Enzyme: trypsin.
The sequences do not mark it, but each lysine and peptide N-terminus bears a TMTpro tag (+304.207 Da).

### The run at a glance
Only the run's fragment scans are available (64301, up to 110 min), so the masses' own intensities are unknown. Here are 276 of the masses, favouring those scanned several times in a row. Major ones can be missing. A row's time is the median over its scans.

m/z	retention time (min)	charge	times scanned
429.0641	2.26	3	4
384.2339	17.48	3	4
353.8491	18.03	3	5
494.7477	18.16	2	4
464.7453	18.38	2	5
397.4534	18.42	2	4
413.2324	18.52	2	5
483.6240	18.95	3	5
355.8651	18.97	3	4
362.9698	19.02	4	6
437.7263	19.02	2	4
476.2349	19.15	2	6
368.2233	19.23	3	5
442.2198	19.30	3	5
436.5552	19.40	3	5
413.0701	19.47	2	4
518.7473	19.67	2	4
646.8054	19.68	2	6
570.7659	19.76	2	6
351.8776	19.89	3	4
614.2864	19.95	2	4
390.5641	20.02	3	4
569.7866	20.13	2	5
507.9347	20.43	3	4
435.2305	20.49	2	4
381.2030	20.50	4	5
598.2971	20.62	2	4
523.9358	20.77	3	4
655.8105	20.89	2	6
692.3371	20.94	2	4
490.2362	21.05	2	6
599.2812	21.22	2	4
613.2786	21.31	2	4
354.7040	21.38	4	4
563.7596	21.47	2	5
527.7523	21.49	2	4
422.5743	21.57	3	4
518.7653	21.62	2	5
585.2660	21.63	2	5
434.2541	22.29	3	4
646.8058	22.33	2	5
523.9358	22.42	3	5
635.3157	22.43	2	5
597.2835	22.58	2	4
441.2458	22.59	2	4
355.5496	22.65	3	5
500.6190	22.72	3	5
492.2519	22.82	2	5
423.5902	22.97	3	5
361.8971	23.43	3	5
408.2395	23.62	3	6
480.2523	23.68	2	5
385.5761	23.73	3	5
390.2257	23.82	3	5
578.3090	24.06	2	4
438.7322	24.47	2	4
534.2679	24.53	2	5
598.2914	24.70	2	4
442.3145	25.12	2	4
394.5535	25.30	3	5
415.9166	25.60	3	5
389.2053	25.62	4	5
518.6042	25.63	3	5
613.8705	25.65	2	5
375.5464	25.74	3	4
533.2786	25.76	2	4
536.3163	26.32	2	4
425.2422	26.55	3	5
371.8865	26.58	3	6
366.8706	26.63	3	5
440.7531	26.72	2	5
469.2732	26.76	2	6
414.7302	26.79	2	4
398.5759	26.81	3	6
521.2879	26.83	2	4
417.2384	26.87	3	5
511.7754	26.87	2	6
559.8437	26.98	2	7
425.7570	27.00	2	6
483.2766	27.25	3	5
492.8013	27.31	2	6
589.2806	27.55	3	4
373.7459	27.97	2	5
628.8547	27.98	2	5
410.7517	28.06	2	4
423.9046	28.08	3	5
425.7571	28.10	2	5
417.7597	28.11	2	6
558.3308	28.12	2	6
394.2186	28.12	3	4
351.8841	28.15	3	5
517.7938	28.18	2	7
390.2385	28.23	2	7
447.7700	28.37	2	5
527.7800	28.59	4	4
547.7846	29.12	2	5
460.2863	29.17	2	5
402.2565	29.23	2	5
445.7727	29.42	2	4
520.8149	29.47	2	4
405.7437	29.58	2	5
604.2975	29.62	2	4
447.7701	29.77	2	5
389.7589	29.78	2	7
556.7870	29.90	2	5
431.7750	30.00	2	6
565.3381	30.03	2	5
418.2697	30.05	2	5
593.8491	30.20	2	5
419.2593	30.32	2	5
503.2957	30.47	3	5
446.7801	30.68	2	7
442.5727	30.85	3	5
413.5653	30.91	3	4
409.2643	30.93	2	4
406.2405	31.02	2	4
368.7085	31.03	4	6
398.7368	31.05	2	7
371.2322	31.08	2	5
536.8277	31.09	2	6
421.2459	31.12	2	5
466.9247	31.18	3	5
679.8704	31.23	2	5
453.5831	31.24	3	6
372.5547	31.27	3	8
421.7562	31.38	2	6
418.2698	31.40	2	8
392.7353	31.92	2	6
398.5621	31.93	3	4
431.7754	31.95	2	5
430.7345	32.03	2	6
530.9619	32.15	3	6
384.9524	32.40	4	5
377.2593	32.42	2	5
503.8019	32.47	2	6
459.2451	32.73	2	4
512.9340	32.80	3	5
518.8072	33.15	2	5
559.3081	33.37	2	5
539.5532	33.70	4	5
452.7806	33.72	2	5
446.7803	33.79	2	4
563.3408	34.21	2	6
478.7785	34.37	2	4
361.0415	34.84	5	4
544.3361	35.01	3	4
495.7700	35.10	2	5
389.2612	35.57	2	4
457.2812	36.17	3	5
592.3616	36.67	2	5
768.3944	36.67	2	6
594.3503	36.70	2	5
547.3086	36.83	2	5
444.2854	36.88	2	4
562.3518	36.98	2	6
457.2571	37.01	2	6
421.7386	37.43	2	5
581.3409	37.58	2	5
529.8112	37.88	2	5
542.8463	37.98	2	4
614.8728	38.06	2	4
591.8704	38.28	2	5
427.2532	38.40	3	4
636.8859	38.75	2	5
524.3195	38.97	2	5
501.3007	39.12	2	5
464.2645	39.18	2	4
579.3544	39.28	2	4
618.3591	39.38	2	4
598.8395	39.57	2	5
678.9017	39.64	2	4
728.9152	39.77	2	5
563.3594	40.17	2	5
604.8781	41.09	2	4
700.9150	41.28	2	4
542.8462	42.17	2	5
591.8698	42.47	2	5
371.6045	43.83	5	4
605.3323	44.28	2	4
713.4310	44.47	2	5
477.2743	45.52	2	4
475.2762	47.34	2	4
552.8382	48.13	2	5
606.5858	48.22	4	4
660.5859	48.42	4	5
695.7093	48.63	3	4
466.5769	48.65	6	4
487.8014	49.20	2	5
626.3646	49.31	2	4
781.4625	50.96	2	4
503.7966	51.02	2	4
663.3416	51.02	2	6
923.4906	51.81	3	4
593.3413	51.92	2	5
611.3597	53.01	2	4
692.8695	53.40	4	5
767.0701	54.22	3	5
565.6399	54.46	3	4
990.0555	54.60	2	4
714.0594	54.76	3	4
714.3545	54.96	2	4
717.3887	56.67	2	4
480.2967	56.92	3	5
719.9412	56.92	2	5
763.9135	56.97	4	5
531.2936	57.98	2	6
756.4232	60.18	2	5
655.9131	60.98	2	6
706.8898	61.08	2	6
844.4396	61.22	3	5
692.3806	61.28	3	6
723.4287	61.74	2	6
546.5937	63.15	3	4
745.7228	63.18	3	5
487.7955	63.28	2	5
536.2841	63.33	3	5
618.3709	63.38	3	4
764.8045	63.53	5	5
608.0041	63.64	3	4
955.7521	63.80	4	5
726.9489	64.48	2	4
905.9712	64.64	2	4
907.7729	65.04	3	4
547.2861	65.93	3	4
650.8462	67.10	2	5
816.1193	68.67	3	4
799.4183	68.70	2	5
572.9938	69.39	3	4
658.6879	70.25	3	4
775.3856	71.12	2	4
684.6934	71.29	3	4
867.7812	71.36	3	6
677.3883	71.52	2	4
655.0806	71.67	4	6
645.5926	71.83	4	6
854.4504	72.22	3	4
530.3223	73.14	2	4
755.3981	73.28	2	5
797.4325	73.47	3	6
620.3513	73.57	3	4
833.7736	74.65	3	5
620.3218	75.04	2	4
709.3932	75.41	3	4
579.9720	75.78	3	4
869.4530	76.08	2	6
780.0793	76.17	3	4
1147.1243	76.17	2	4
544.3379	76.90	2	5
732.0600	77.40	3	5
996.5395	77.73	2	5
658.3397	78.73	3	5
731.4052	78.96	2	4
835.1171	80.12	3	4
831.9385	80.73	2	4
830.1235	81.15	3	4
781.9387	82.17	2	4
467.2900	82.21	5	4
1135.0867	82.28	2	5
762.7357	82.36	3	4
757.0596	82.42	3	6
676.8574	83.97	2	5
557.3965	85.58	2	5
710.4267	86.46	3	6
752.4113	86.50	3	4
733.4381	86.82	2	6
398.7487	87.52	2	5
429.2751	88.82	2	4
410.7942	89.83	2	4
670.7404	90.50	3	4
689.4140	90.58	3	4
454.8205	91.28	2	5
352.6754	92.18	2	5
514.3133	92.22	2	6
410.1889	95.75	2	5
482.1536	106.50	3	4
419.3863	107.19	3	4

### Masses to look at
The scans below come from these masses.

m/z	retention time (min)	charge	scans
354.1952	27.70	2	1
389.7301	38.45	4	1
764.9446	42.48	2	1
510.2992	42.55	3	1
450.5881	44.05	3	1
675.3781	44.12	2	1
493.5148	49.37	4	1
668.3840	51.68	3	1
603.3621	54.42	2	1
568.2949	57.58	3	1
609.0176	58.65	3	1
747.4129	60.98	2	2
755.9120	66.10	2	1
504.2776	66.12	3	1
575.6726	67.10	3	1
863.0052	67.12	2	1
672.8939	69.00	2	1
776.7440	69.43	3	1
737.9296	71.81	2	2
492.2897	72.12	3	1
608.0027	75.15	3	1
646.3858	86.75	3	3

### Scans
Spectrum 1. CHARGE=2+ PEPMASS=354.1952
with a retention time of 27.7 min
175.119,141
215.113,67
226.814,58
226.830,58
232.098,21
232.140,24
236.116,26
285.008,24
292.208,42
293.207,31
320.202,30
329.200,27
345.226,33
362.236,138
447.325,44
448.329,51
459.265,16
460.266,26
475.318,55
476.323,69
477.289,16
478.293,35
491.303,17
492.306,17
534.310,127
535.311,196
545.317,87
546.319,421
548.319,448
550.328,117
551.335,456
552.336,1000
Best candidate: no reliable match

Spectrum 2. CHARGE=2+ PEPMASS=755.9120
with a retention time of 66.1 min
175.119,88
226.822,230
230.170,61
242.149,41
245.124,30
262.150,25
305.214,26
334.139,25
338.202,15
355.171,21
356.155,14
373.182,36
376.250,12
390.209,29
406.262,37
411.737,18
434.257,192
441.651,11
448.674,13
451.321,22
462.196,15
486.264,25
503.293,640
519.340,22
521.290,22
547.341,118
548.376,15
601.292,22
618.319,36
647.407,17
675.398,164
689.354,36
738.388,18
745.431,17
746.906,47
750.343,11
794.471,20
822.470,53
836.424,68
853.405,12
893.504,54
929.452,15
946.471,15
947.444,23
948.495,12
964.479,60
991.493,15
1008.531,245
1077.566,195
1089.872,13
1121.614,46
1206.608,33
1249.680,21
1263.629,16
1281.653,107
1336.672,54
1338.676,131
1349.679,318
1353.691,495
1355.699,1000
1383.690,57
Best candidate: ELQFADLQSR (almost certain, 99%)
Assigned peaks:
175.119,88 <y1>
226.822,230 <none>
230.170,61 <none>
242.149,41 <LQ internal>
245.124,30 <y2-NH3>
262.150,25 <y2>
305.214,26 <whole tag>
334.139,25 <FAD internal>
338.202,15 <none>
355.171,21 <none>
356.155,14 <none>
373.182,36 <y3-NH3>
376.250,12 <none>
390.209,29 <y3>
406.262,37 <a1>
411.737,18 <none>
434.257,192 <b1>
441.651,11 <none>
448.674,13 <none>
451.321,22 <none>
462.196,15 <QFAD internal>
486.264,25 <y4-NH3>
503.293,640 <y4>
519.340,22 <a2>
521.290,22 <none>
547.341,118 <b2>
548.376,15 <none>
601.292,22 <y5-NH3>
618.319,36 <y5>
647.407,17 <a3>
675.398,164 <b3>
689.354,36 <y6>
738.388,18 <none>
745.431,17 <none>
746.906,47 <precursor-H2O^2>
750.343,11 <none>
794.471,20 <a4>
822.470,53 <b4>
836.424,68 <y7>
853.405,12 <none>
893.504,54 <b5>
929.452,15 <none>
946.471,15 <y8-H2O>
947.444,23 <none>
948.495,12 <none>
964.479,60 <y8>
991.493,15 <none>
1008.531,245 <b6>
1077.566,195 <y9>
1089.872,13 <none>
1121.614,46 <b7>
1206.608,33 <none>
1249.680,21 <b8>
1263.629,16 <none>
1281.653,107 <none>
1336.672,54 <none>
1338.676,131 <none>
1349.679,318 <none>
1353.691,495 <none>
1355.699,1000 <none>
1383.690,57 <none>

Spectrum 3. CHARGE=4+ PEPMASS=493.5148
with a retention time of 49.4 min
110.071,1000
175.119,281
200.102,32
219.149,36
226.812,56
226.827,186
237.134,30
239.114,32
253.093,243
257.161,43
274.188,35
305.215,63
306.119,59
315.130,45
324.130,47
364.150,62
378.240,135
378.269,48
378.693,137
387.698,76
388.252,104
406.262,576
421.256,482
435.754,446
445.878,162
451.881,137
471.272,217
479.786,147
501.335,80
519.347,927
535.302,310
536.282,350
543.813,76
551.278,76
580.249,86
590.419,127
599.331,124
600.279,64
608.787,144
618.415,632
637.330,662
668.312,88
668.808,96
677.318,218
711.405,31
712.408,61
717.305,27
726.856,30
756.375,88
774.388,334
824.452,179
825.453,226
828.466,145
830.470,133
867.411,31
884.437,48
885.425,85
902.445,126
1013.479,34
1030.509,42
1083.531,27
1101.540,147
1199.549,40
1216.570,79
Best candidate: TLVHDAQQHTDFVR (almost certain, 99%)
Assigned peaks:
110.071,1000 <H immonium>
175.119,281 <y1>
200.102,32 <AQ internal>
219.149,36 <none>
226.812,56 <none>
226.827,186 <none>
237.134,30 <VH internal>
239.114,32 <HT internal>
253.093,243 <HD internal>
257.161,43 <y2-NH3>
274.188,35 <y2>
305.215,63 <whole tag>
306.119,59 <none>
315.130,45 <DAQ internal>
324.130,47 <HDA internal>
364.150,62 <TDF internal>
378.240,135 <b4^2>
378.269,48 <a1>
378.693,137 <y6-H2O^2>
387.698,76 <y6^2>
388.252,104 <none>
406.262,576 <b1>
421.256,482 <y3>
435.754,446 <b5^2>
445.878,162 <none>
451.881,137 <y11^3>
471.272,217 <b6^2>
479.786,147 <none>
501.335,80 <b2-H2O>
519.347,927 <b2>
535.302,310 <b7^2>
536.282,350 <y4>
543.813,76 <none>
551.278,76 <y9^2>
580.249,86 <none>
590.419,127 <a3>
599.331,124 <b8^2>
600.279,64 <y10-NH3^2>
608.787,144 <y10^2>
618.415,632 <b3>
637.330,662 <y5>
668.312,88 <y11-H2O^2>
668.808,96 <y11-NH3^2>
677.318,218 <y11^2>
711.405,31 <none>
712.408,61 <none>
717.305,27 <none>
726.856,30 <y12^2>
756.375,88 <y6-H2O>
774.388,334 <y6>
824.452,179 <none>
825.453,226 <none>
828.466,145 <none>
830.470,133 <none>
867.411,31 <none>
884.437,48 <y7-H2O>
885.425,85 <y7-NH3>
902.445,126 <y7>
1013.479,34 <y8-NH3>
1030.509,42 <y8>
1083.531,27 <y9-H2O>
1101.540,147 <y9>
1199.549,40 <y10-NH3>
1216.570,79 <y10>

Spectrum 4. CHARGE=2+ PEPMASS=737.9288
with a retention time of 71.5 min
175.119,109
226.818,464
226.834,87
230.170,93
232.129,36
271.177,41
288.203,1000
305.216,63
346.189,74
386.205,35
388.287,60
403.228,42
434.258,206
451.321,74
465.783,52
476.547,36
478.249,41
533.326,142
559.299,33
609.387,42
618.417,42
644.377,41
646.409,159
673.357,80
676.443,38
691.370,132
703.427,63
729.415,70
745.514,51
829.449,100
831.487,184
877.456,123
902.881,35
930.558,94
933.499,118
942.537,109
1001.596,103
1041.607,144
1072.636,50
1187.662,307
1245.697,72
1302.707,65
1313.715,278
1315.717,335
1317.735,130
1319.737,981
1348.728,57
Best candidate: Q[Deamidated]VIGQVAADLR (almost certain, 99%)
Assigned peaks:
175.119,109 <y1>
226.818,464 <none>
226.834,87 <none>
230.170,93 <none>
232.129,36 <none>
271.177,41 <y2-NH3>
288.203,1000 <y2>
305.216,63 <whole tag>
346.189,74 <none>
386.205,35 <y3-NH3>
388.287,60 <none>
403.228,42 <y3>
434.258,206 <b1>
451.321,74 <none>
465.783,52 <none>
476.547,36 <none>
478.249,41 <none>
533.326,142 <b2>
559.299,33 <none>
609.387,42 <none>
618.417,42 <a3>
644.377,41 <y6>
646.409,159 <b3>
673.357,80 <none>
676.443,38 <none>
691.370,132 <none>
703.427,63 <b4>
729.415,70 <precursor-NH3^2>
745.514,51 <none>
829.449,100 <y8>
831.487,184 <b5>
877.456,123 <none>
902.881,35 <none>
930.558,94 <b6>
933.499,118 <none>
942.537,109 <y9>
1001.596,103 <b7>
1041.607,144 <y10>
1072.636,50 <b8>
1187.662,307 <b9>
1245.697,72 <none>
1302.707,65 <none>
1313.715,278 <none>
1315.717,335 <none>
1317.735,130 <none>
1319.737,981 <none>
1348.728,57 <none>

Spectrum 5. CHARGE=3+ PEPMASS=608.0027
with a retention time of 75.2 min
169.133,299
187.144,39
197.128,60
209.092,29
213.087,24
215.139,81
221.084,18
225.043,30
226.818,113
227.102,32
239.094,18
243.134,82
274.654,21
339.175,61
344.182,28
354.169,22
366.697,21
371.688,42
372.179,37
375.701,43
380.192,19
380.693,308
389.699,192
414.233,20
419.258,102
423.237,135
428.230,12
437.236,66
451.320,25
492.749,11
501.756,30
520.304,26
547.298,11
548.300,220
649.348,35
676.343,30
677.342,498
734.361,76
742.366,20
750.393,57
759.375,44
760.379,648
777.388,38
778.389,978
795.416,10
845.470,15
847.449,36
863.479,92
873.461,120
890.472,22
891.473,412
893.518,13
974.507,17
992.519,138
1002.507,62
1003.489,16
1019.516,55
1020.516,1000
Best candidate: unidentified

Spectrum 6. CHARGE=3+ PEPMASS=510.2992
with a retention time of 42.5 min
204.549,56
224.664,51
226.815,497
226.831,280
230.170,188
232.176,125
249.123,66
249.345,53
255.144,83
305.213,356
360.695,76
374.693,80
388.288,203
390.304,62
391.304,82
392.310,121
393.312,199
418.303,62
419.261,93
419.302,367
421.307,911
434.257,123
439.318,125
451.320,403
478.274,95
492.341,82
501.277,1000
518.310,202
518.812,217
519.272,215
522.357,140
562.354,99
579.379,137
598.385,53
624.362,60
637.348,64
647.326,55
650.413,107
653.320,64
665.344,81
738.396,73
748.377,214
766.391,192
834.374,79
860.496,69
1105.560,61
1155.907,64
Best candidate: ESSGTLAQK (almost certain, 99%)
Assigned peaks:
204.549,56 <none>
224.664,51 <none>
226.815,497 <none>
226.831,280 <none>
230.170,188 <none>
232.176,125 <none>
249.123,66 <none>
249.345,53 <none>
255.144,83 <none>
305.213,356 <whole tag>
360.695,76 <none>
374.693,80 <none>
388.288,203 <none>
390.304,62 <none>
391.304,82 <none>
392.310,121 <none>
393.312,199 <none>
418.303,62 <none>
419.261,93 <none>
419.302,367 <none>
421.307,911 <none>
434.257,123 <b1>
439.318,125 <none>
451.320,403 <y1>
478.274,95 <none>
492.341,82 <none>
501.277,1000 <none>
518.310,202 <none>
518.812,217 <none>
519.272,215 <none>
522.357,140 <none>
562.354,99 <y2-NH3>
579.379,137 <y2>
598.385,53 <none>
624.362,60 <none>
637.348,64 <a4>
647.326,55 <none>
650.413,107 <y3>
653.320,64 <none>
665.344,81 <b4>
738.396,73 <a5>
748.377,214 <b5-H2O>
766.391,192 <b5>
834.374,79 <none>
860.496,69 <none>
1105.560,61 <none>
1155.907,64 <none>

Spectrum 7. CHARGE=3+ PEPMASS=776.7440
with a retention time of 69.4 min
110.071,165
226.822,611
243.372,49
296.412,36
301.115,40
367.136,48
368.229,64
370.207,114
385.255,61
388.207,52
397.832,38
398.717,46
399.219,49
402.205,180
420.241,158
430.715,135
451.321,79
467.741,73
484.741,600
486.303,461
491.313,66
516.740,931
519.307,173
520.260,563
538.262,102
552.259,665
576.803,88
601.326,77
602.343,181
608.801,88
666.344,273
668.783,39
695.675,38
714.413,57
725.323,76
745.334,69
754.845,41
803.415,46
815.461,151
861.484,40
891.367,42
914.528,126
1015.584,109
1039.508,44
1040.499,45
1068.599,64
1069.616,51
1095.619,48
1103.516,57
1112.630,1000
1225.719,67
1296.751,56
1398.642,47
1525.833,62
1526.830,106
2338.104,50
Best candidate: DVM[Oxidation]HGGDALPTVTLDTPIR (almost certain, 99%)
Assigned peaks:
110.071,165 <H immonium>
226.822,611 <none>
243.372,49 <none>
296.412,36 <none>
301.115,40 <GGDA internal>
367.136,48 <HGGD internal>
368.229,64 <y3-NH3>
370.207,114 <none>
385.255,61 <y3>
388.207,52 <none>
397.832,38 <none>
398.717,46 <none>
399.219,49 <none>
402.205,180 <b4^2>
420.241,158 <b1>
430.715,135 <b5^2>
451.321,79 <none>
467.741,73 <none>
484.741,600 <none>
486.303,461 <y4>
491.313,66 <a2>
516.740,931 <b7^2>
519.307,173 <b2>
520.260,563 <none>
538.262,102 <none>
552.259,665 <b8^2>
576.803,88 <none>
601.326,77 <y5>
602.343,181 <b3-CH4SO>
608.801,88 <b9^2>
666.344,273 <b3>
668.783,39 <none>
695.675,38 <none>
714.413,57 <y6>
725.323,76 <none>
745.334,69 <none>
754.845,41 <none>
803.415,46 <none>
815.461,151 <y7>
861.484,40 <none>
891.367,42 <none>
914.528,126 <y8>
1015.584,109 <y9>
1039.508,44 <b8-CH4SO>
1040.499,45 <none>
1068.599,64 <none>
1069.616,51 <none>
1095.619,48 <none>
1103.516,57 <b8>
1112.630,1000 <y10>
1225.719,67 <y11>
1296.751,56 <y12>
1398.642,47 <none>
1525.833,62 <y15>
1526.830,106 <y15 M+1>
2338.104,50 <none>

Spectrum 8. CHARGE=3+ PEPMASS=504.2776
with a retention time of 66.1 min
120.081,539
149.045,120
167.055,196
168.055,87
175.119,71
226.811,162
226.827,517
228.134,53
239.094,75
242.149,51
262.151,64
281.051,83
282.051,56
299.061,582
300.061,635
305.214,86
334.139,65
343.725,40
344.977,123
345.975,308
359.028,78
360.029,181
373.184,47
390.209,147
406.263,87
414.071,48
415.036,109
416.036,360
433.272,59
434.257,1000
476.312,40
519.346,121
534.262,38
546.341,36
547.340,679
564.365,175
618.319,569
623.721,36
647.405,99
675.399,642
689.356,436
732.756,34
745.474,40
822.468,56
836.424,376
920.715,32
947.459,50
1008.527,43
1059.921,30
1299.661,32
Same neutral mass as scan 2, at another charge and at about the same time. Recurring here: scan 2's b4, b6, y1, y2, y3, y5, y6 and y7.
Best candidate: ELQFADLQSR (almost certain, 99%)
Assigned peaks:
120.081,539 <F immonium>
149.045,120 <none>
167.055,196 <none>
168.055,87 <none>
175.119,71 <y1>
226.811,162 <none>
226.827,517 <none>
228.134,53 <none>
239.094,75 <none>
242.149,51 <LQ internal>
262.151,64 <y2>
281.051,83 <none>
282.051,56 <none>
299.061,582 <none>
300.061,635 <none>
305.214,86 <whole tag>
334.139,65 <FAD internal>
343.725,40 <none>
344.977,123 <none>
345.975,308 <none>
359.028,78 <none>
360.029,181 <none>
373.184,47 <y3-NH3>
390.209,147 <y3>
406.263,87 <a1>
414.071,48 <none>
415.036,109 <none>
416.036,360 <none>
433.272,59 <none>
434.257,1000 <b1>
476.312,40 <none>
519.346,121 <a2>
534.262,38 <none>
546.341,36 <none>
547.340,679 <b2>
564.365,175 <none>
618.319,569 <y5>
623.721,36 <none>
647.405,99 <a3>
675.399,642 <b3>
689.356,436 <y6>
732.756,34 <none>
745.474,40 <none>
822.468,56 <b4>
836.424,376 <y7>
920.715,32 <none>
947.459,50 <y8-NH3>
1008.527,43 <b6>
1059.921,30 <none>
1299.661,32 <none>

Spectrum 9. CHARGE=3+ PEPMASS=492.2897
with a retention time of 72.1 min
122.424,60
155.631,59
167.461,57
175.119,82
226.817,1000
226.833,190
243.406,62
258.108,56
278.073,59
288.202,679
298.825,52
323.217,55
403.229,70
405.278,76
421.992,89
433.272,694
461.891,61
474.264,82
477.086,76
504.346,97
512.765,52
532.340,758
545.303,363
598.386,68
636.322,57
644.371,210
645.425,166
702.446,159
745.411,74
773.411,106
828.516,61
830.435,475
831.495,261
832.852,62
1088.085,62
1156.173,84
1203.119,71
The same neutral mass as scan 4, in a different charge state. A modification may sit on another residue here, which would move the fragments between the two sites. Shared peaks include that scan's b5, y1, y2, y3 and y6.
Best candidate: QVIGQ[Deamidated]VAADLR (almost certain, 99%)
Assigned peaks:
122.424,60 <none>
155.631,59 <none>
167.461,57 <none>
175.119,82 <y1>
226.817,1000 <none>
226.833,190 <none>
243.406,62 <none>
258.108,56 <AAD internal>
278.073,59 <none>
288.202,679 <y2>
298.825,52 <none>
323.217,55 <none>
403.229,70 <y3>
405.278,76 <a1>
421.992,89 <none>
433.272,694 <b1>
461.891,61 <none>
474.264,82 <y4>
477.086,76 <none>
504.346,97 <a2>
512.765,52 <none>
532.340,758 <b2>
545.303,363 <y5>
598.386,68 <none>
636.322,57 <none>
644.371,210 <y6>
645.425,166 <b3>
702.446,159 <b4>
745.411,74 <none>
773.411,106 <y7>
828.516,61 <none>
830.435,475 <y8>
831.495,261 <b5>
832.852,62 <none>
1088.085,62 <none>
1156.173,84 <none>
1203.119,71 <none>

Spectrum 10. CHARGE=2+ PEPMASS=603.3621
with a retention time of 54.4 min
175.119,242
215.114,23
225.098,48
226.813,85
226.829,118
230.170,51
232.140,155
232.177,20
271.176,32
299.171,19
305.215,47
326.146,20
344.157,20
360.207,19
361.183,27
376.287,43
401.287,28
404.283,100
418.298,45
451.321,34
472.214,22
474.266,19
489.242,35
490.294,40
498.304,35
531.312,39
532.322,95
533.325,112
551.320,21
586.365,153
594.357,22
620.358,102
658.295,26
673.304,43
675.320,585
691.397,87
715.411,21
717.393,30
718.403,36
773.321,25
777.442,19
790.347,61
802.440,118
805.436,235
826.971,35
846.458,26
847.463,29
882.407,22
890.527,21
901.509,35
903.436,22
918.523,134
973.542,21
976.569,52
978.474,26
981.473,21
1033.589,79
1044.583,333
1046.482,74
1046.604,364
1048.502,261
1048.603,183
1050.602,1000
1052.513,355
Best candidate: VSEANLIR (almost certain, 99%)
Assigned peaks:
175.119,242 <y1>
215.114,23 <none>
225.098,48 <none>
226.813,85 <none>
226.829,118 <none>
230.170,51 <none>
232.140,155 <none>
232.177,20 <none>
271.176,32 <y2-NH3>
299.171,19 <ANL internal>
305.215,47 <whole tag>
326.146,20 <none>
344.157,20 <none>
360.207,19 <none>
361.183,27 <none>
376.287,43 <a1>
401.287,28 <y3>
404.283,100 <b1>
418.298,45 <none>
451.321,34 <none>
472.214,22 <none>
474.266,19 <none>
489.242,35 <none>
490.294,40 <none>
498.304,35 <y4-NH3>
531.312,39 <none>
532.322,95 <none>
533.325,112 <none>
551.320,21 <none>
586.365,153 <y5>
594.357,22 <precursor-H2O^2>
620.358,102 <b3>
658.295,26 <none>
673.304,43 <none>
675.320,585 <none>
691.397,87 <b4>
715.411,21 <y6>
717.393,30 <none>
718.403,36 <none>
773.321,25 <none>
777.442,19 <a5>
790.347,61 <none>
802.440,118 <y7>
805.436,235 <b5>
826.971,35 <none>
846.458,26 <none>
847.463,29 <none>
882.407,22 <none>
890.527,21 <a6>
901.509,35 <none>
903.436,22 <none>
918.523,134 <b6>
973.542,21 <none>
976.569,52 <none>
978.474,26 <none>
981.473,21 <none>
1033.589,79 <none>
1044.583,333 <none>
1046.482,74 <none>
1046.604,364 <none>
1048.502,261 <none>
1048.603,183 <none>
1050.602,1000 <none>
1052.513,355 <none>
Further peaks fit a co-eluting peptide: IDWQEGR, charge 2, m/z 604.32; its peaks: 232.140: y2, 361.183: y3, 489.242: y4, 533.325: b2, 675.320: y5, 790.347: y6, 847.463: b4

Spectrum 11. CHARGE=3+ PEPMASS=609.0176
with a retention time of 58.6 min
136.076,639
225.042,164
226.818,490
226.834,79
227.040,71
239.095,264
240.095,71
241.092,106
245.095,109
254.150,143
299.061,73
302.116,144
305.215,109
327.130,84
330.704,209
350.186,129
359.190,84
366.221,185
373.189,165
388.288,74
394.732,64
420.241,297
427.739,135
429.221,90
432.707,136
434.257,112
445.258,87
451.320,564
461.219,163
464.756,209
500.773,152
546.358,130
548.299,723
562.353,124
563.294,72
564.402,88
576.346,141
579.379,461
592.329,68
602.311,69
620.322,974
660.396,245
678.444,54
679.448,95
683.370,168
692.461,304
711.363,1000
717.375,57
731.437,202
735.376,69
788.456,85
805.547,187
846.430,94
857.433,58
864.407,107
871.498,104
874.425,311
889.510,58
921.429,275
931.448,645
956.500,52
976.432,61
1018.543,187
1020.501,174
Best candidate: EGEPM[Oxidation]GVIIQK (almost certain, 99%)
Assigned peaks:
136.076,639 <none>
225.042,164 <none>
226.818,490 <none>
226.834,79 <none>
227.040,71 <none>
239.095,264 <none>
240.095,71 <none>
241.092,106 <none>
245.095,109 <none>
254.150,143 <none>
299.061,73 <none>
302.116,144 <PM[Oxidation]G internal>
305.215,109 <whole tag>
327.130,84 <none>
330.704,209 <none>
350.186,129 <none>
359.190,84 <none>
366.221,185 <none>
373.189,165 <none>
388.288,74 <none>
394.732,64 <none>
420.241,297 <none>
427.739,135 <none>
429.221,90 <none>
432.707,136 <none>
434.257,112 <b1>
445.258,87 <none>
451.320,564 <y1>
461.219,163 <none>
464.756,209 <none>
500.773,152 <none>
546.358,130 <none>
548.299,723 <none>
562.353,124 <y2-NH3>
563.294,72 <none>
564.402,88 <none>
576.346,141 <none>
579.379,461 <y2>
592.329,68 <a3>
602.311,69 <b3-H2O>
620.322,974 <b3>
660.396,245 <none>
678.444,54 <none>
679.448,95 <none>
683.370,168 <none>
692.461,304 <y3>
711.363,1000 <none>
717.375,57 <b4>
731.437,202 <none>
735.376,69 <none>
788.456,85 <none>
805.547,187 <y4>
846.430,94 <none>
857.433,58 <b6-CH4SO>
864.407,107 <b5>
871.498,104 <none>
874.425,311 <none>
889.510,58 <none>
921.429,275 <b6>
931.448,645 <none>
956.500,52 <b7-CH4SO>
976.432,61 <none>
1018.543,187 <none>
1020.501,174 <b7>

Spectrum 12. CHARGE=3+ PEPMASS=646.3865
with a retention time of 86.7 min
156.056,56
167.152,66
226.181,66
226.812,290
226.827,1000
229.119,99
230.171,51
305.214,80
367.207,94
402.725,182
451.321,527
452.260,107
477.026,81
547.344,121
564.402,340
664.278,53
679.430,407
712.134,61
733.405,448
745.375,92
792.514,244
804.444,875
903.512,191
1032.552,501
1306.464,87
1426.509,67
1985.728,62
Best candidate: ELGEAVEIIDLK (almost certain, 99%)
Assigned peaks:
156.056,56 <none>
167.152,66 <none>
226.181,66 <none>
226.812,290 <none>
226.827,1000 <none>
229.119,99 <VE internal>
230.171,51 <none>
305.214,80 <whole tag>
367.207,94 <none>
402.725,182 <none>
451.321,527 <y1>
452.260,107 <none>
477.026,81 <none>
547.344,121 <b2>
564.402,340 <y2>
664.278,53 <none>
679.430,407 <y3>
712.134,61 <none>
733.405,448 <b4>
745.375,92 <none>
792.514,244 <y4>
804.444,875 <b5>
903.512,191 <b6>
1032.552,501 <b7>
1306.464,87 <none>
1426.509,67 <none>
1985.728,62 <none>

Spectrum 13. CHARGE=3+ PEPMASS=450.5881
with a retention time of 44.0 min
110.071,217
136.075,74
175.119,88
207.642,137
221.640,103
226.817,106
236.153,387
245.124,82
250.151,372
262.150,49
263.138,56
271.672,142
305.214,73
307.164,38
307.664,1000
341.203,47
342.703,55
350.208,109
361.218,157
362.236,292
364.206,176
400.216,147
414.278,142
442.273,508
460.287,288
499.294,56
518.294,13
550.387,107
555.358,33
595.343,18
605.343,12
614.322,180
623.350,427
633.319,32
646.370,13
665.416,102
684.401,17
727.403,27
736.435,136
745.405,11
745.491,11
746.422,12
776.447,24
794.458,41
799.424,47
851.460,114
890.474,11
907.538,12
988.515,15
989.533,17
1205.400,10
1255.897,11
Best candidate: GHDLYVVSR (almost certain, 99%)
Assigned peaks:
110.071,217 <H immonium>
136.075,74 <Y immonium>
175.119,88 <y1>
207.642,137 <none>
221.640,103 <y4-H2O^2>
226.817,106 <none>
236.153,387 <none>
245.124,82 <y2-NH3>
250.151,372 <b2^2>
262.150,49 <y2>
263.138,56 <YV internal>
271.672,142 <none>
305.214,73 <whole tag>
307.164,38 <none>
307.664,1000 <b3^2>
341.203,47 <none>
342.703,55 <none>
350.208,109 <none>
361.218,157 <y3>
362.236,292 <b1>
364.206,176 <b4^2>
400.216,147 <none>
414.278,142 <none>
442.273,508 <y4-H2O>
460.287,288 <y4>
499.294,56 <b2>
518.294,13 <none>
550.387,107 <none>
555.358,33 <none>
595.343,18 <none>
605.343,12 <y5-H2O>
614.322,180 <b3>
623.350,427 <y5>
633.319,32 <none>
646.370,13 <none>
665.416,102 <none>
684.401,17 <none>
727.403,27 <b4>
736.435,136 <y6>
745.405,11 <none>
745.491,11 <none>
746.422,12 <none>
776.447,24 <none>
794.458,41 <none>
799.424,47 <none>
851.460,114 <y7>
890.474,11 <b5>
907.538,12 <none>
988.515,15 <y8>
989.533,17 <b6>
1205.400,10 <none>
1255.897,11 <none>

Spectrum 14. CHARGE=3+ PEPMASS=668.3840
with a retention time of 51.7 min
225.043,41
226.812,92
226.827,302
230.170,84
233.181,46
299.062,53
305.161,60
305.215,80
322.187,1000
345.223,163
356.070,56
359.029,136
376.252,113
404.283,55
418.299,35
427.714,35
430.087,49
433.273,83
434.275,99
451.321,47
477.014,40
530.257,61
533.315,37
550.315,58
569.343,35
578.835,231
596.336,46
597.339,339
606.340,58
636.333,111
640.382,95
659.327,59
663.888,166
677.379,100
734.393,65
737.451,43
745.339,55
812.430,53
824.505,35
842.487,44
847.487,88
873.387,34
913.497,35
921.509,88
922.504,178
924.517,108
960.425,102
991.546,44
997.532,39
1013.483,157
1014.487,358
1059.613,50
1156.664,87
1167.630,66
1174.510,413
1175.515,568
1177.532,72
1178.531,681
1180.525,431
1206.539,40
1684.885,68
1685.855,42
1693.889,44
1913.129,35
Best candidate: VTGN[Deamidated]GLPPKPEER (more likely than not, 70%)
Assigned peaks:
225.043,41 <none>
226.812,92 <none>
226.827,302 <none>
230.170,84 <none>
233.181,46 <none>
299.062,53 <none>
305.161,60 <none>
305.215,80 <whole tag>
322.187,1000 <none>
345.223,163 <none>
356.070,56 <none>
359.029,136 <none>
376.252,113 <none>
404.283,55 <b1>
418.299,35 <none>
427.714,35 <none>
430.087,49 <none>
433.273,83 <none>
434.275,99 <none>
451.321,47 <none>
477.014,40 <none>
530.257,61 <y4>
533.315,37 <none>
550.315,58 <none>
569.343,35 <none>
578.835,231 <y7^2>
596.336,46 <none>
597.339,339 <none>
606.340,58 <none>
636.333,111 <none>
640.382,95 <none>
659.327,59 <none>
663.888,166 <y9^2>
677.379,100 <b4>
734.393,65 <none>
737.451,43 <b9^2>
745.339,55 <none>
812.430,53 <none>
824.505,35 <none>
842.487,44 <none>
847.487,88 <b6>
873.387,34 <none>
913.497,35 <none>
921.509,88 <none>
922.504,178 <none>
924.517,108 <none>
960.425,102 <none>
991.546,44 <none>
997.532,39 <none>
1013.483,157 <none>
1014.487,358 <none>
1059.613,50 <y6>
1156.664,87 <y7>
1167.630,66 <none>
1174.510,413 <none>
1175.515,568 <none>
1177.532,72 <none>
1178.531,681 <none>
1180.525,431 <none>
1206.539,40 <none>
1684.885,68 <none>
1685.855,42 <none>
1693.889,44 <none>
1913.129,35 <none>

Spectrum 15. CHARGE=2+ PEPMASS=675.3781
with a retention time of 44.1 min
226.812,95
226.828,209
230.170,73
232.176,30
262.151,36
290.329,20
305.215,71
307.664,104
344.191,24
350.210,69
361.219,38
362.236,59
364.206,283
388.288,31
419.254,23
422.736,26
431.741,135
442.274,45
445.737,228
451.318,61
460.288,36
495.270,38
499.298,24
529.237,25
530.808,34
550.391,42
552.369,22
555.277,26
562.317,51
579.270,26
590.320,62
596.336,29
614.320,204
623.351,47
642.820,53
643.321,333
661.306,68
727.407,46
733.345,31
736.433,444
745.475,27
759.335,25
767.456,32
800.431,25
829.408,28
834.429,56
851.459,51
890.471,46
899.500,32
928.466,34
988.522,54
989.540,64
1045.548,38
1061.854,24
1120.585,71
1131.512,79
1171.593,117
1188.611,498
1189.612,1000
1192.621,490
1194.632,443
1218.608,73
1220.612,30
The same neutral mass as scan 13, in a different charge state and at about the same time. The peaks in common include that scan's b6, y2, y3, y4, y5, y6, y7 and y8.
Best candidate: GHDLYVVSR (almost certain, 99%)
Assigned peaks:
226.812,95 <none>
226.828,209 <none>
230.170,73 <none>
232.176,30 <none>
262.151,36 <y2>
290.329,20 <none>
305.215,71 <whole tag>
307.664,104 <none>
344.191,24 <y3-NH3>
350.210,69 <none>
361.219,38 <y3>
362.236,59 <b1>
364.206,283 <b4^2>
388.288,31 <none>
419.254,23 <none>
422.736,26 <none>
431.741,135 <none>
442.274,45 <y4-H2O>
445.737,228 <b5^2>
451.318,61 <none>
460.288,36 <y4>
495.270,38 <b6^2>
499.298,24 <b2>
529.237,25 <HDLY internal>
530.808,34 <none>
550.391,42 <none>
552.369,22 <none>
555.277,26 <none>
562.317,51 <none>
579.270,26 <none>
590.320,62 <none>
596.336,29 <none>
614.320,204 <b3>
623.351,47 <y5>
642.820,53 <none>
643.321,333 <none>
661.306,68 <none>
727.407,46 <b4>
733.345,31 <none>
736.433,444 <y6>
745.475,27 <none>
759.335,25 <none>
767.456,32 <none>
800.431,25 <none>
829.408,28 <none>
834.429,56 <y7-NH3>
851.459,51 <y7>
890.471,46 <b5>
899.500,32 <none>
928.466,34 <none>
988.522,54 <y8>
989.540,64 <b6>
1045.548,38 <none>
1061.854,24 <none>
1120.585,71 <none>
1131.512,79 <none>
1171.593,117 <none>
1188.611,498 <none>
1189.612,1000 <none>
1192.621,490 <none>
1194.632,443 <none>
1218.608,73 <none>
1220.612,30 <none>

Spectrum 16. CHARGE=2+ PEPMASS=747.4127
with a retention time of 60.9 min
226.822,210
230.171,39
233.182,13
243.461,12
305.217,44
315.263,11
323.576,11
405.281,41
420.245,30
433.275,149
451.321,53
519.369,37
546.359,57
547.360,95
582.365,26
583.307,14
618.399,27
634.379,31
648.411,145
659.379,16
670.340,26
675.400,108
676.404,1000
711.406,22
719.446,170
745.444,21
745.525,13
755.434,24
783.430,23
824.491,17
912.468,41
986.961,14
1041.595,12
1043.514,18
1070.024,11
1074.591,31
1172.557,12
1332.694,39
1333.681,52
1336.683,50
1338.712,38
Best candidate: DYSIEMK (highly likely, 90%)
Assigned peaks:
226.822,210 <none>
230.171,39 <none>
233.182,13 <none>
243.461,12 <none>
305.217,44 <whole tag>
315.263,11 <none>
323.576,11 <none>
405.281,41 <none>
420.245,30 <b1>
433.275,149 <none>
451.321,53 <y1>
519.369,37 <none>
546.359,57 <none>
547.360,95 <none>
582.365,26 <y2>
583.307,14 <b2>
618.399,27 <none>
634.379,31 <none>
648.411,145 <none>
659.379,16 <none>
670.340,26 <b3>
675.400,108 <none>
676.404,1000 <none>
711.406,22 <y3>
719.446,170 <none>
745.444,21 <none>
745.525,13 <none>
755.434,24 <a4>
783.430,23 <b4>
824.491,17 <y4>
912.468,41 <b5>
986.961,14 <none>
1041.595,12 <none>
1043.514,18 <b6>
1070.024,11 <none>
1074.591,31 <y6>
1172.557,12 <none>
1332.694,39 <none>
1333.681,52 <none>
1336.683,50 <none>
1338.712,38 <none>

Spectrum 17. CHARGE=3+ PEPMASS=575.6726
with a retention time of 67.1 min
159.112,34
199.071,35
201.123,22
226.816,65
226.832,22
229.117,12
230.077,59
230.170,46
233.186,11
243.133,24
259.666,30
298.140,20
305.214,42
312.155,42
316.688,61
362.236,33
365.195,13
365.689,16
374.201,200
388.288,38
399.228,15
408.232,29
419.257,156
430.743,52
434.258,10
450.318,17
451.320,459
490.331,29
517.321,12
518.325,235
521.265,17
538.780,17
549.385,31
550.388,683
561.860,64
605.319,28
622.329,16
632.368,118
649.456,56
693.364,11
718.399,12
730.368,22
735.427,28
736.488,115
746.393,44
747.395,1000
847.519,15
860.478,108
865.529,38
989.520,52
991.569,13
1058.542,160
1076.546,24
Best candidate: GGVNDLESVVK (almost certain, 99%)
Assigned peaks:
159.112,34 <none>
199.071,35 <none>
201.123,22 <DL-CO internal>
226.816,65 <none>
226.832,22 <none>
229.117,12 <DL internal>
230.077,59 <ND internal>
230.170,46 <none>
233.186,11 <none>
243.133,24 <LE internal>
259.666,30 <none>
298.140,20 <none>
305.214,42 <whole tag>
312.155,42 <none>
316.688,61 <none>
362.236,33 <b1>
365.195,13 <none>
365.689,16 <none>
374.201,200 <none>
388.288,38 <none>
399.228,15 <none>
408.232,29 <none>
419.257,156 <b2>
430.743,52 <none>
434.258,10 <none>
450.318,17 <none>
451.320,459 <y1>
490.331,29 <a3>
517.321,12 <none>
518.325,235 <b3>
521.265,17 <none>
538.780,17 <none>
549.385,31 <none>
550.388,683 <y2>
561.860,64 <none>
605.319,28 <none>
622.329,16 <none>
632.368,118 <b4>
649.456,56 <y3>
693.364,11 <none>
718.399,12 <none>
730.368,22 <b5-NH3>
735.427,28 <none>
736.488,115 <y4>
746.393,44 <none>
747.395,1000 <b5>
847.519,15 <y5-H2O>
860.478,108 <b6>
865.529,38 <y5>
989.520,52 <b7>
991.569,13 <none>
1058.542,160 <b8-H2O>
1076.546,24 <b8>

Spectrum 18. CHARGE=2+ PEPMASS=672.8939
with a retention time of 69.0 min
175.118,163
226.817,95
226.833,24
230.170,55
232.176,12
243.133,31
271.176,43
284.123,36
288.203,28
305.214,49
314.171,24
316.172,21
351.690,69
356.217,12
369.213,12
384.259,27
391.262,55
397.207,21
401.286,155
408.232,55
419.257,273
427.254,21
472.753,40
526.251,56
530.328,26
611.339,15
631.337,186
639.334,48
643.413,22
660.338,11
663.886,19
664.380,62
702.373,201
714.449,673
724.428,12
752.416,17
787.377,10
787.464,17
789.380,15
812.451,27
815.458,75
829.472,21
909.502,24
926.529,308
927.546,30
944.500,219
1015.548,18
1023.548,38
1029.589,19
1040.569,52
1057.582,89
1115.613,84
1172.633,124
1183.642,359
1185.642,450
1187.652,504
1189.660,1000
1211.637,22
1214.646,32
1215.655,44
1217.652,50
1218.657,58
Best candidate: NPDALELIR (almost certain, 99%)
Assigned peaks:
175.118,163 <y1>
226.817,95 <none>
226.833,24 <none>
230.170,55 <none>
232.176,12 <none>
243.133,31 <LE internal>
271.176,43 <y2-NH3>
284.123,36 <PDA internal>
288.203,28 <y2>
305.214,49 <whole tag>
314.171,24 <ALE internal>
316.172,21 <none>
351.690,69 <none>
356.217,12 <LEL internal>
369.213,12 <none>
384.259,27 <y3-NH3>
391.262,55 <a1>
397.207,21 <PDAL internal>
401.286,155 <y3>
408.232,55 <none>
419.257,273 <b1>
427.254,21 <ALEL internal>
472.753,40 <none>
526.251,56 <PDALE internal>
530.328,26 <y4>
611.339,15 <none>
631.337,186 <b3>
639.334,48 <PDALEL internal>
643.413,22 <y5>
660.338,11 <none>
663.886,19 <precursor-H2O^2>
664.380,62 <precursor-NH3^2>
702.373,201 <b4>
714.449,673 <y6>
724.428,12 <none>
752.416,17 <none>
787.377,10 <none>
787.464,17 <a5>
789.380,15 <none>
812.451,27 <y7-NH3>
815.458,75 <b5>
829.472,21 <y7>
909.502,24 <y8-NH3>
926.529,308 <y8>
927.546,30 <none>
944.500,219 <b6>
1015.548,18 <none>
1023.548,38 <none>
1029.589,19 <a7>
1040.569,52 <none>
1057.582,89 <b7>
1115.613,84 <none>
1172.633,124 <none>
1183.642,359 <none>
1185.642,450 <none>
1187.652,504 <none>
1189.660,1000 <none>
1211.637,22 <none>
1214.646,32 <none>
1215.655,44 <none>
1217.652,50 <none>
1218.657,58 <none>

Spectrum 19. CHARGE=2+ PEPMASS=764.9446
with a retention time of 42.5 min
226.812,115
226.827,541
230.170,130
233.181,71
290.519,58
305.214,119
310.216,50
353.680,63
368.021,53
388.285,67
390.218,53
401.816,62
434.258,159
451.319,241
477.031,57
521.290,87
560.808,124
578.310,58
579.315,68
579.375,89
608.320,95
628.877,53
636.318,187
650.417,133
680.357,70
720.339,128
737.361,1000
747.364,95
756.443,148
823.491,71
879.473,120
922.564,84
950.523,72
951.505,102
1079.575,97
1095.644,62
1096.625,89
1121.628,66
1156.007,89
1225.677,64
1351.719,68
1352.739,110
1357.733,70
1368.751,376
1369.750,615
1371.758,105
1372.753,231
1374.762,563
Same neutral mass as scan 6, in a different charge state and at about the same time. The peaks in common include scan 6's b1, y1, y2 and y3.
Best candidate: ESSGTLAQK (almost certain, 99%)
Assigned peaks:
226.812,115 <none>
226.827,541 <none>
230.170,130 <none>
233.181,71 <none>
290.519,58 <none>
305.214,119 <whole tag>
310.216,50 <none>
353.680,63 <none>
368.021,53 <none>
388.285,67 <none>
390.218,53 <none>
401.816,62 <none>
434.258,159 <b1>
451.319,241 <y1>
477.031,57 <none>
521.290,87 <b2>
560.808,124 <none>
578.310,58 <none>
579.315,68 <none>
579.375,89 <y2>
608.320,95 <b3>
628.877,53 <none>
636.318,187 <none>
650.417,133 <y3>
680.357,70 <none>
720.339,128 <none>
737.361,1000 <none>
747.364,95 <none>
756.443,148 <precursor-NH3^2>
823.491,71 <none>
879.473,120 <b6>
922.564,84 <none>
950.523,72 <b7>
951.505,102 <none>
1079.575,97 <none>
1095.644,62 <y8>
1096.625,89 <none>
1121.628,66 <none>
1156.007,89 <none>
1225.677,64 <none>
1351.719,68 <none>
1352.739,110 <none>
1357.733,70 <none>
1368.751,376 <none>
1369.750,615 <none>
1371.758,105 <none>
1372.753,231 <none>
1374.762,563 <none>

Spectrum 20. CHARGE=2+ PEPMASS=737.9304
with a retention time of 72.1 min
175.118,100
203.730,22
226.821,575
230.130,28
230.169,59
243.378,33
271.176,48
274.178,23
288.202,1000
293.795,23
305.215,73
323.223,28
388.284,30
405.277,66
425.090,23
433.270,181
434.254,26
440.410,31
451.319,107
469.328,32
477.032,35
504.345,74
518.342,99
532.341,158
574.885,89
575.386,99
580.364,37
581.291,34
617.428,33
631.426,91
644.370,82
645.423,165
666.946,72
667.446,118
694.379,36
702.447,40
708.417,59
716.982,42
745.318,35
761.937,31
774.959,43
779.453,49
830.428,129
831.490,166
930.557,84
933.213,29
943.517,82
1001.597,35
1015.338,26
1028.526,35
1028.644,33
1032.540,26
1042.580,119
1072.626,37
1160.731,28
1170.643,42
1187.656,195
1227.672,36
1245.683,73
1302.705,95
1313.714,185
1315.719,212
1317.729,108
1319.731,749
The same neutral mass as scan 9, in a different charge state and at about the same time. Recurring here: that scan's b2, b3, b4, b5, y1, y2, y6 and y8.
Best candidate: QVIGQ[Deamidated]VAADLR (almost certain, 99%)
Assigned peaks:
175.118,100 <y1>
203.730,22 <none>
226.821,575 <none>
230.130,28 <none>
230.169,59 <none>
243.378,33 <none>
271.176,48 <y2-NH3>
274.178,23 <none>
288.202,1000 <y2>
293.795,23 <none>
305.215,73 <whole tag>
323.223,28 <none>
388.284,30 <none>
405.277,66 <a1>
425.090,23 <none>
433.270,181 <b1>
434.254,26 <none>
440.410,31 <none>
451.319,107 <none>
469.328,32 <none>
477.032,35 <none>
504.345,74 <a2>
518.342,99 <none>
532.341,158 <b2>
574.885,89 <none>
575.386,99 <none>
580.364,37 <none>
581.291,34 <none>
617.428,33 <a3>
631.426,91 <none>
644.370,82 <y6>
645.423,165 <b3>
666.946,72 <none>
667.446,118 <none>
694.379,36 <none>
702.447,40 <b4>
708.417,59 <none>
716.982,42 <none>
745.318,35 <none>
761.937,31 <none>
774.959,43 <none>
779.453,49 <none>
830.428,129 <y8>
831.490,166 <b5>
930.557,84 <b6>
933.213,29 <none>
943.517,82 <y9>
1001.597,35 <b7>
1015.338,26 <none>
1028.526,35 <none>
1028.644,33 <none>
1032.540,26 <none>
1042.580,119 <y10>
1072.626,37 <b8>
1160.731,28 <none>
1170.643,42 <b9-NH3>
1187.656,195 <b9>
1227.672,36 <none>
1245.683,73 <none>
1302.705,95 <none>
1313.714,185 <none>
1315.719,212 <none>
1317.729,108 <none>
1319.731,749 <none>

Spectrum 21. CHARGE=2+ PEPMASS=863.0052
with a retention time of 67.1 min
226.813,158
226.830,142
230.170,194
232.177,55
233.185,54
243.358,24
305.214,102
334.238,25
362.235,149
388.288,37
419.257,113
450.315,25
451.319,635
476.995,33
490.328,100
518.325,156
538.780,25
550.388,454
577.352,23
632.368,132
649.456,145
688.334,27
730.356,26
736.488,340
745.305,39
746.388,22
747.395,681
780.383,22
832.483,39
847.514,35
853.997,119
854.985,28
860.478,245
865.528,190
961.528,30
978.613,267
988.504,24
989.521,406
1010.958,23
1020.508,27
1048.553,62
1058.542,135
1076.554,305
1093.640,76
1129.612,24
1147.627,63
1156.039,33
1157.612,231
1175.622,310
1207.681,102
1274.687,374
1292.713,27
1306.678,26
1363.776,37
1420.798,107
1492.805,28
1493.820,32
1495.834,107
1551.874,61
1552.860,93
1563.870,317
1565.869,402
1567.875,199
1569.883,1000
The same neutral mass as scan 17, in a different charge state and at about the same time. The peaks in common include scan 17's b6, b7, b8, y1, y2, y3, y4 and y5.
Best candidate: GGVNDLESVVK (almost certain, 99%)
Assigned peaks:
226.813,158 <none>
226.830,142 <none>
230.170,194 <none>
232.177,55 <none>
233.185,54 <none>
243.358,24 <none>
305.214,102 <whole tag>
334.238,25 <a1>
362.235,149 <b1>
388.288,37 <none>
419.257,113 <b2>
450.315,25 <none>
451.319,635 <y1>
476.995,33 <none>
490.328,100 <a3>
518.325,156 <b3>
538.780,25 <none>
550.388,454 <y2>
577.352,23 <none>
632.368,132 <b4>
649.456,145 <y3>
688.334,27 <none>
730.356,26 <none>
736.488,340 <y4>
745.305,39 <none>
746.388,22 <none>
747.395,681 <b5>
780.383,22 <none>
832.483,39 <a6>
847.514,35 <y5-H2O>
853.997,119 <precursor-H2O^2>
854.985,28 <none>
860.478,245 <b6>
865.528,190 <y5>
961.528,30 <a7>
978.613,267 <y6>
988.504,24 <none>
989.521,406 <b7>
1010.958,23 <none>
1020.508,27 <none>
1048.553,62 <a8>
1058.542,135 <b8-H2O>
1076.554,305 <b8>
1093.640,76 <y7>
1129.612,24 <none>
1147.627,63 <a9>
1156.039,33 <none>
1157.612,231 <b9-H2O>
1175.622,310 <b9>
1207.681,102 <y8>
1274.687,374 <b10>
1292.713,27 <none>
1306.678,26 <none>
1363.776,37 <y10>
1420.798,107 <none>
1492.805,28 <none>
1493.820,32 <none>
1495.834,107 <none>
1551.874,61 <none>
1552.860,93 <none>
1563.870,317 <none>
1565.869,402 <none>
1567.875,199 <none>
1569.883,1000 <none>

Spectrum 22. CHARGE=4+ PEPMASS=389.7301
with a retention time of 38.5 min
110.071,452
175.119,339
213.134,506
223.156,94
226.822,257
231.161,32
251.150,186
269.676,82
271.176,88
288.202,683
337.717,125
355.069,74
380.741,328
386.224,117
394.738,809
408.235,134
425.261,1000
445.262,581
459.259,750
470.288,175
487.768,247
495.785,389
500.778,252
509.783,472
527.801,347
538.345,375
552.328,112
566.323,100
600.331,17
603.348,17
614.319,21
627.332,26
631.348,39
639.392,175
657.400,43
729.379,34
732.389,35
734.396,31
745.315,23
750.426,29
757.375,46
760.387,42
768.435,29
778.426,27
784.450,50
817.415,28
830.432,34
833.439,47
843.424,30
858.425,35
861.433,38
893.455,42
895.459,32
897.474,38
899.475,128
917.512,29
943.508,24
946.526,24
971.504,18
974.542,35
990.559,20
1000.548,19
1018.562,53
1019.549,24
Best candidate: RVNNETLHLR (almost certain, 99%)
Assigned peaks:
110.071,452 <H immonium>
175.119,339 <y1>
213.134,506 <y3^2>
223.156,94 <LH-CO internal>
226.822,257 <none>
231.161,32 <b1^2>
251.150,186 <LH internal>
269.676,82 <y4^2>
271.176,88 <y2-NH3>
288.202,683 <y2>
337.717,125 <b3^2>
355.069,74 <none>
380.741,328 <none>
386.224,117 <b4-NH3^2>
394.738,809 <b4^2>
408.235,134 <y3-NH3>
425.261,1000 <y3>
445.262,581 <none>
459.259,750 <b5^2>
470.288,175 <none>
487.768,247 <none>
495.785,389 <none>
500.778,252 <b6-H2O^2>
509.783,472 <b6^2>
527.801,347 <none>
538.345,375 <y4>
552.328,112 <none>
566.323,100 <b7^2>
600.331,17 <none>
603.348,17 <none>
614.319,21 <none>
627.332,26 <none>
631.348,39 <none>
639.392,175 <y5>
657.400,43 <b3-NH3>
729.379,34 <none>
732.389,35 <none>
734.396,31 <none>
745.315,23 <none>
750.426,29 <y6-H2O>
757.375,46 <none>
760.387,42 <none>
768.435,29 <y6>
778.426,27 <none>
784.450,50 <none>
817.415,28 <none>
830.432,34 <none>
833.439,47 <none>
843.424,30 <none>
858.425,35 <none>
861.433,38 <none>
893.455,42 <none>
895.459,32 <none>
897.474,38 <none>
899.475,128 <none>
917.512,29 <b5>
943.508,24 <none>
946.526,24 <none>
971.504,18 <none>
974.542,35 <none>
990.559,20 <a6>
1000.548,19 <b6-H2O>
1018.562,53 <b6>
1019.549,24 <none>

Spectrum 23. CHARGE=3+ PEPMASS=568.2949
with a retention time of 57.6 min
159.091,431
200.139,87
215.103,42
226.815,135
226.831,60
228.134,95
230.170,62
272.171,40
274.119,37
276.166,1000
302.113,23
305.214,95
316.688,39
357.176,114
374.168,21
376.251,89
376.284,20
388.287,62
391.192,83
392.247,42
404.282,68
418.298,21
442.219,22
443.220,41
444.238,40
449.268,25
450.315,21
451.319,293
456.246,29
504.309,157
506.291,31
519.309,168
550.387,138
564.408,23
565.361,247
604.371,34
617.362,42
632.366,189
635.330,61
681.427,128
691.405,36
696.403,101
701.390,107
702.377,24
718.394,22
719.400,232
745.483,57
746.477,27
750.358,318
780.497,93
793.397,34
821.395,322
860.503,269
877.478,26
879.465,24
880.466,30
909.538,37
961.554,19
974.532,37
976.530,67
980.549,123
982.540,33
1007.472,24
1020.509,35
Best candidate: SGGEDAWMNK (almost certain, 99%)
Assigned peaks:
159.091,431 <W immonium>
200.139,87 <none>
215.103,42 <none>
226.815,135 <none>
226.831,60 <none>
228.134,95 <none>
230.170,62 <none>
272.171,40 <none>
274.119,37 <none>
276.166,1000 <none>
302.113,23 <none>
305.214,95 <whole tag>
316.688,39 <none>
357.176,114 <none>
374.168,21 <none>
376.251,89 <none>
376.284,20 <none>
388.287,62 <none>
391.192,83 <none>
392.247,42 <b1>
404.282,68 <none>
418.298,21 <none>
442.219,22 <none>
443.220,41 <none>
444.238,40 <none>
449.268,25 <b2>
450.315,21 <none>
451.319,293 <y1>
456.246,29 <none>
504.309,157 <none>
506.291,31 <b3>
519.309,168 <none>
550.387,138 <none>
564.408,23 <none>
565.361,247 <y2>
604.371,34 <none>
617.362,42 <none>
632.366,189 <none>
635.330,61 <b4>
681.427,128 <none>
691.405,36 <none>
696.403,101 <y3>
701.390,107 <none>
702.377,24 <none>
718.394,22 <none>
719.400,232 <none>
745.483,57 <none>
746.477,27 <none>
750.358,318 <b5>
780.497,93 <none>
793.397,34 <a6>
821.395,322 <b6>
860.503,269 <none>
877.478,26 <none>
879.465,24 <none>
880.466,30 <none>
909.538,37 <none>
961.554,19 <none>
974.532,37 <none>
976.530,67 <none>
980.549,123 <none>
982.540,33 <none>
1007.472,24 <b7>
1020.509,35 <none>

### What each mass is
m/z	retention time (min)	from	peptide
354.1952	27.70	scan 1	unknown
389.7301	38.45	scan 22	RVNNETLHLR
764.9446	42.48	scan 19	ESSGTLAQK
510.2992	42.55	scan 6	ESSGTLAQK
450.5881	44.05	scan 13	GHDLYVVSR
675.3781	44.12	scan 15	GHDLYVVSR
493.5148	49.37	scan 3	TLVHDAQQHTDFVR
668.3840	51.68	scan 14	VTGN[Deamidated]GLPPKPEER (uncertain)
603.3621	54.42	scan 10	VSEANLIR
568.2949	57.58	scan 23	SGGEDAWMNK
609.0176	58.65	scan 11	EGEPM[Oxidation]GVIIQK
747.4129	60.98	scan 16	DYSIEMK
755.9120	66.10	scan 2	ELQFADLQSR
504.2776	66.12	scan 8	ELQFADLQSR
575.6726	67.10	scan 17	GGVNDLESVVK
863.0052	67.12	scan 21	GGVNDLESVVK
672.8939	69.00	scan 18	NPDALELIR
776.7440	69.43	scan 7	DVM[Oxidation]HGGDALPTVTLDTPIR
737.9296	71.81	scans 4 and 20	Q[Deamidated]VIGQVAADLR
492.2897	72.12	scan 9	QVIGQ[Deamidated]VAADLR
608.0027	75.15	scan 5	unknown
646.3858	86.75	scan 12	ELGEAVEIIDLK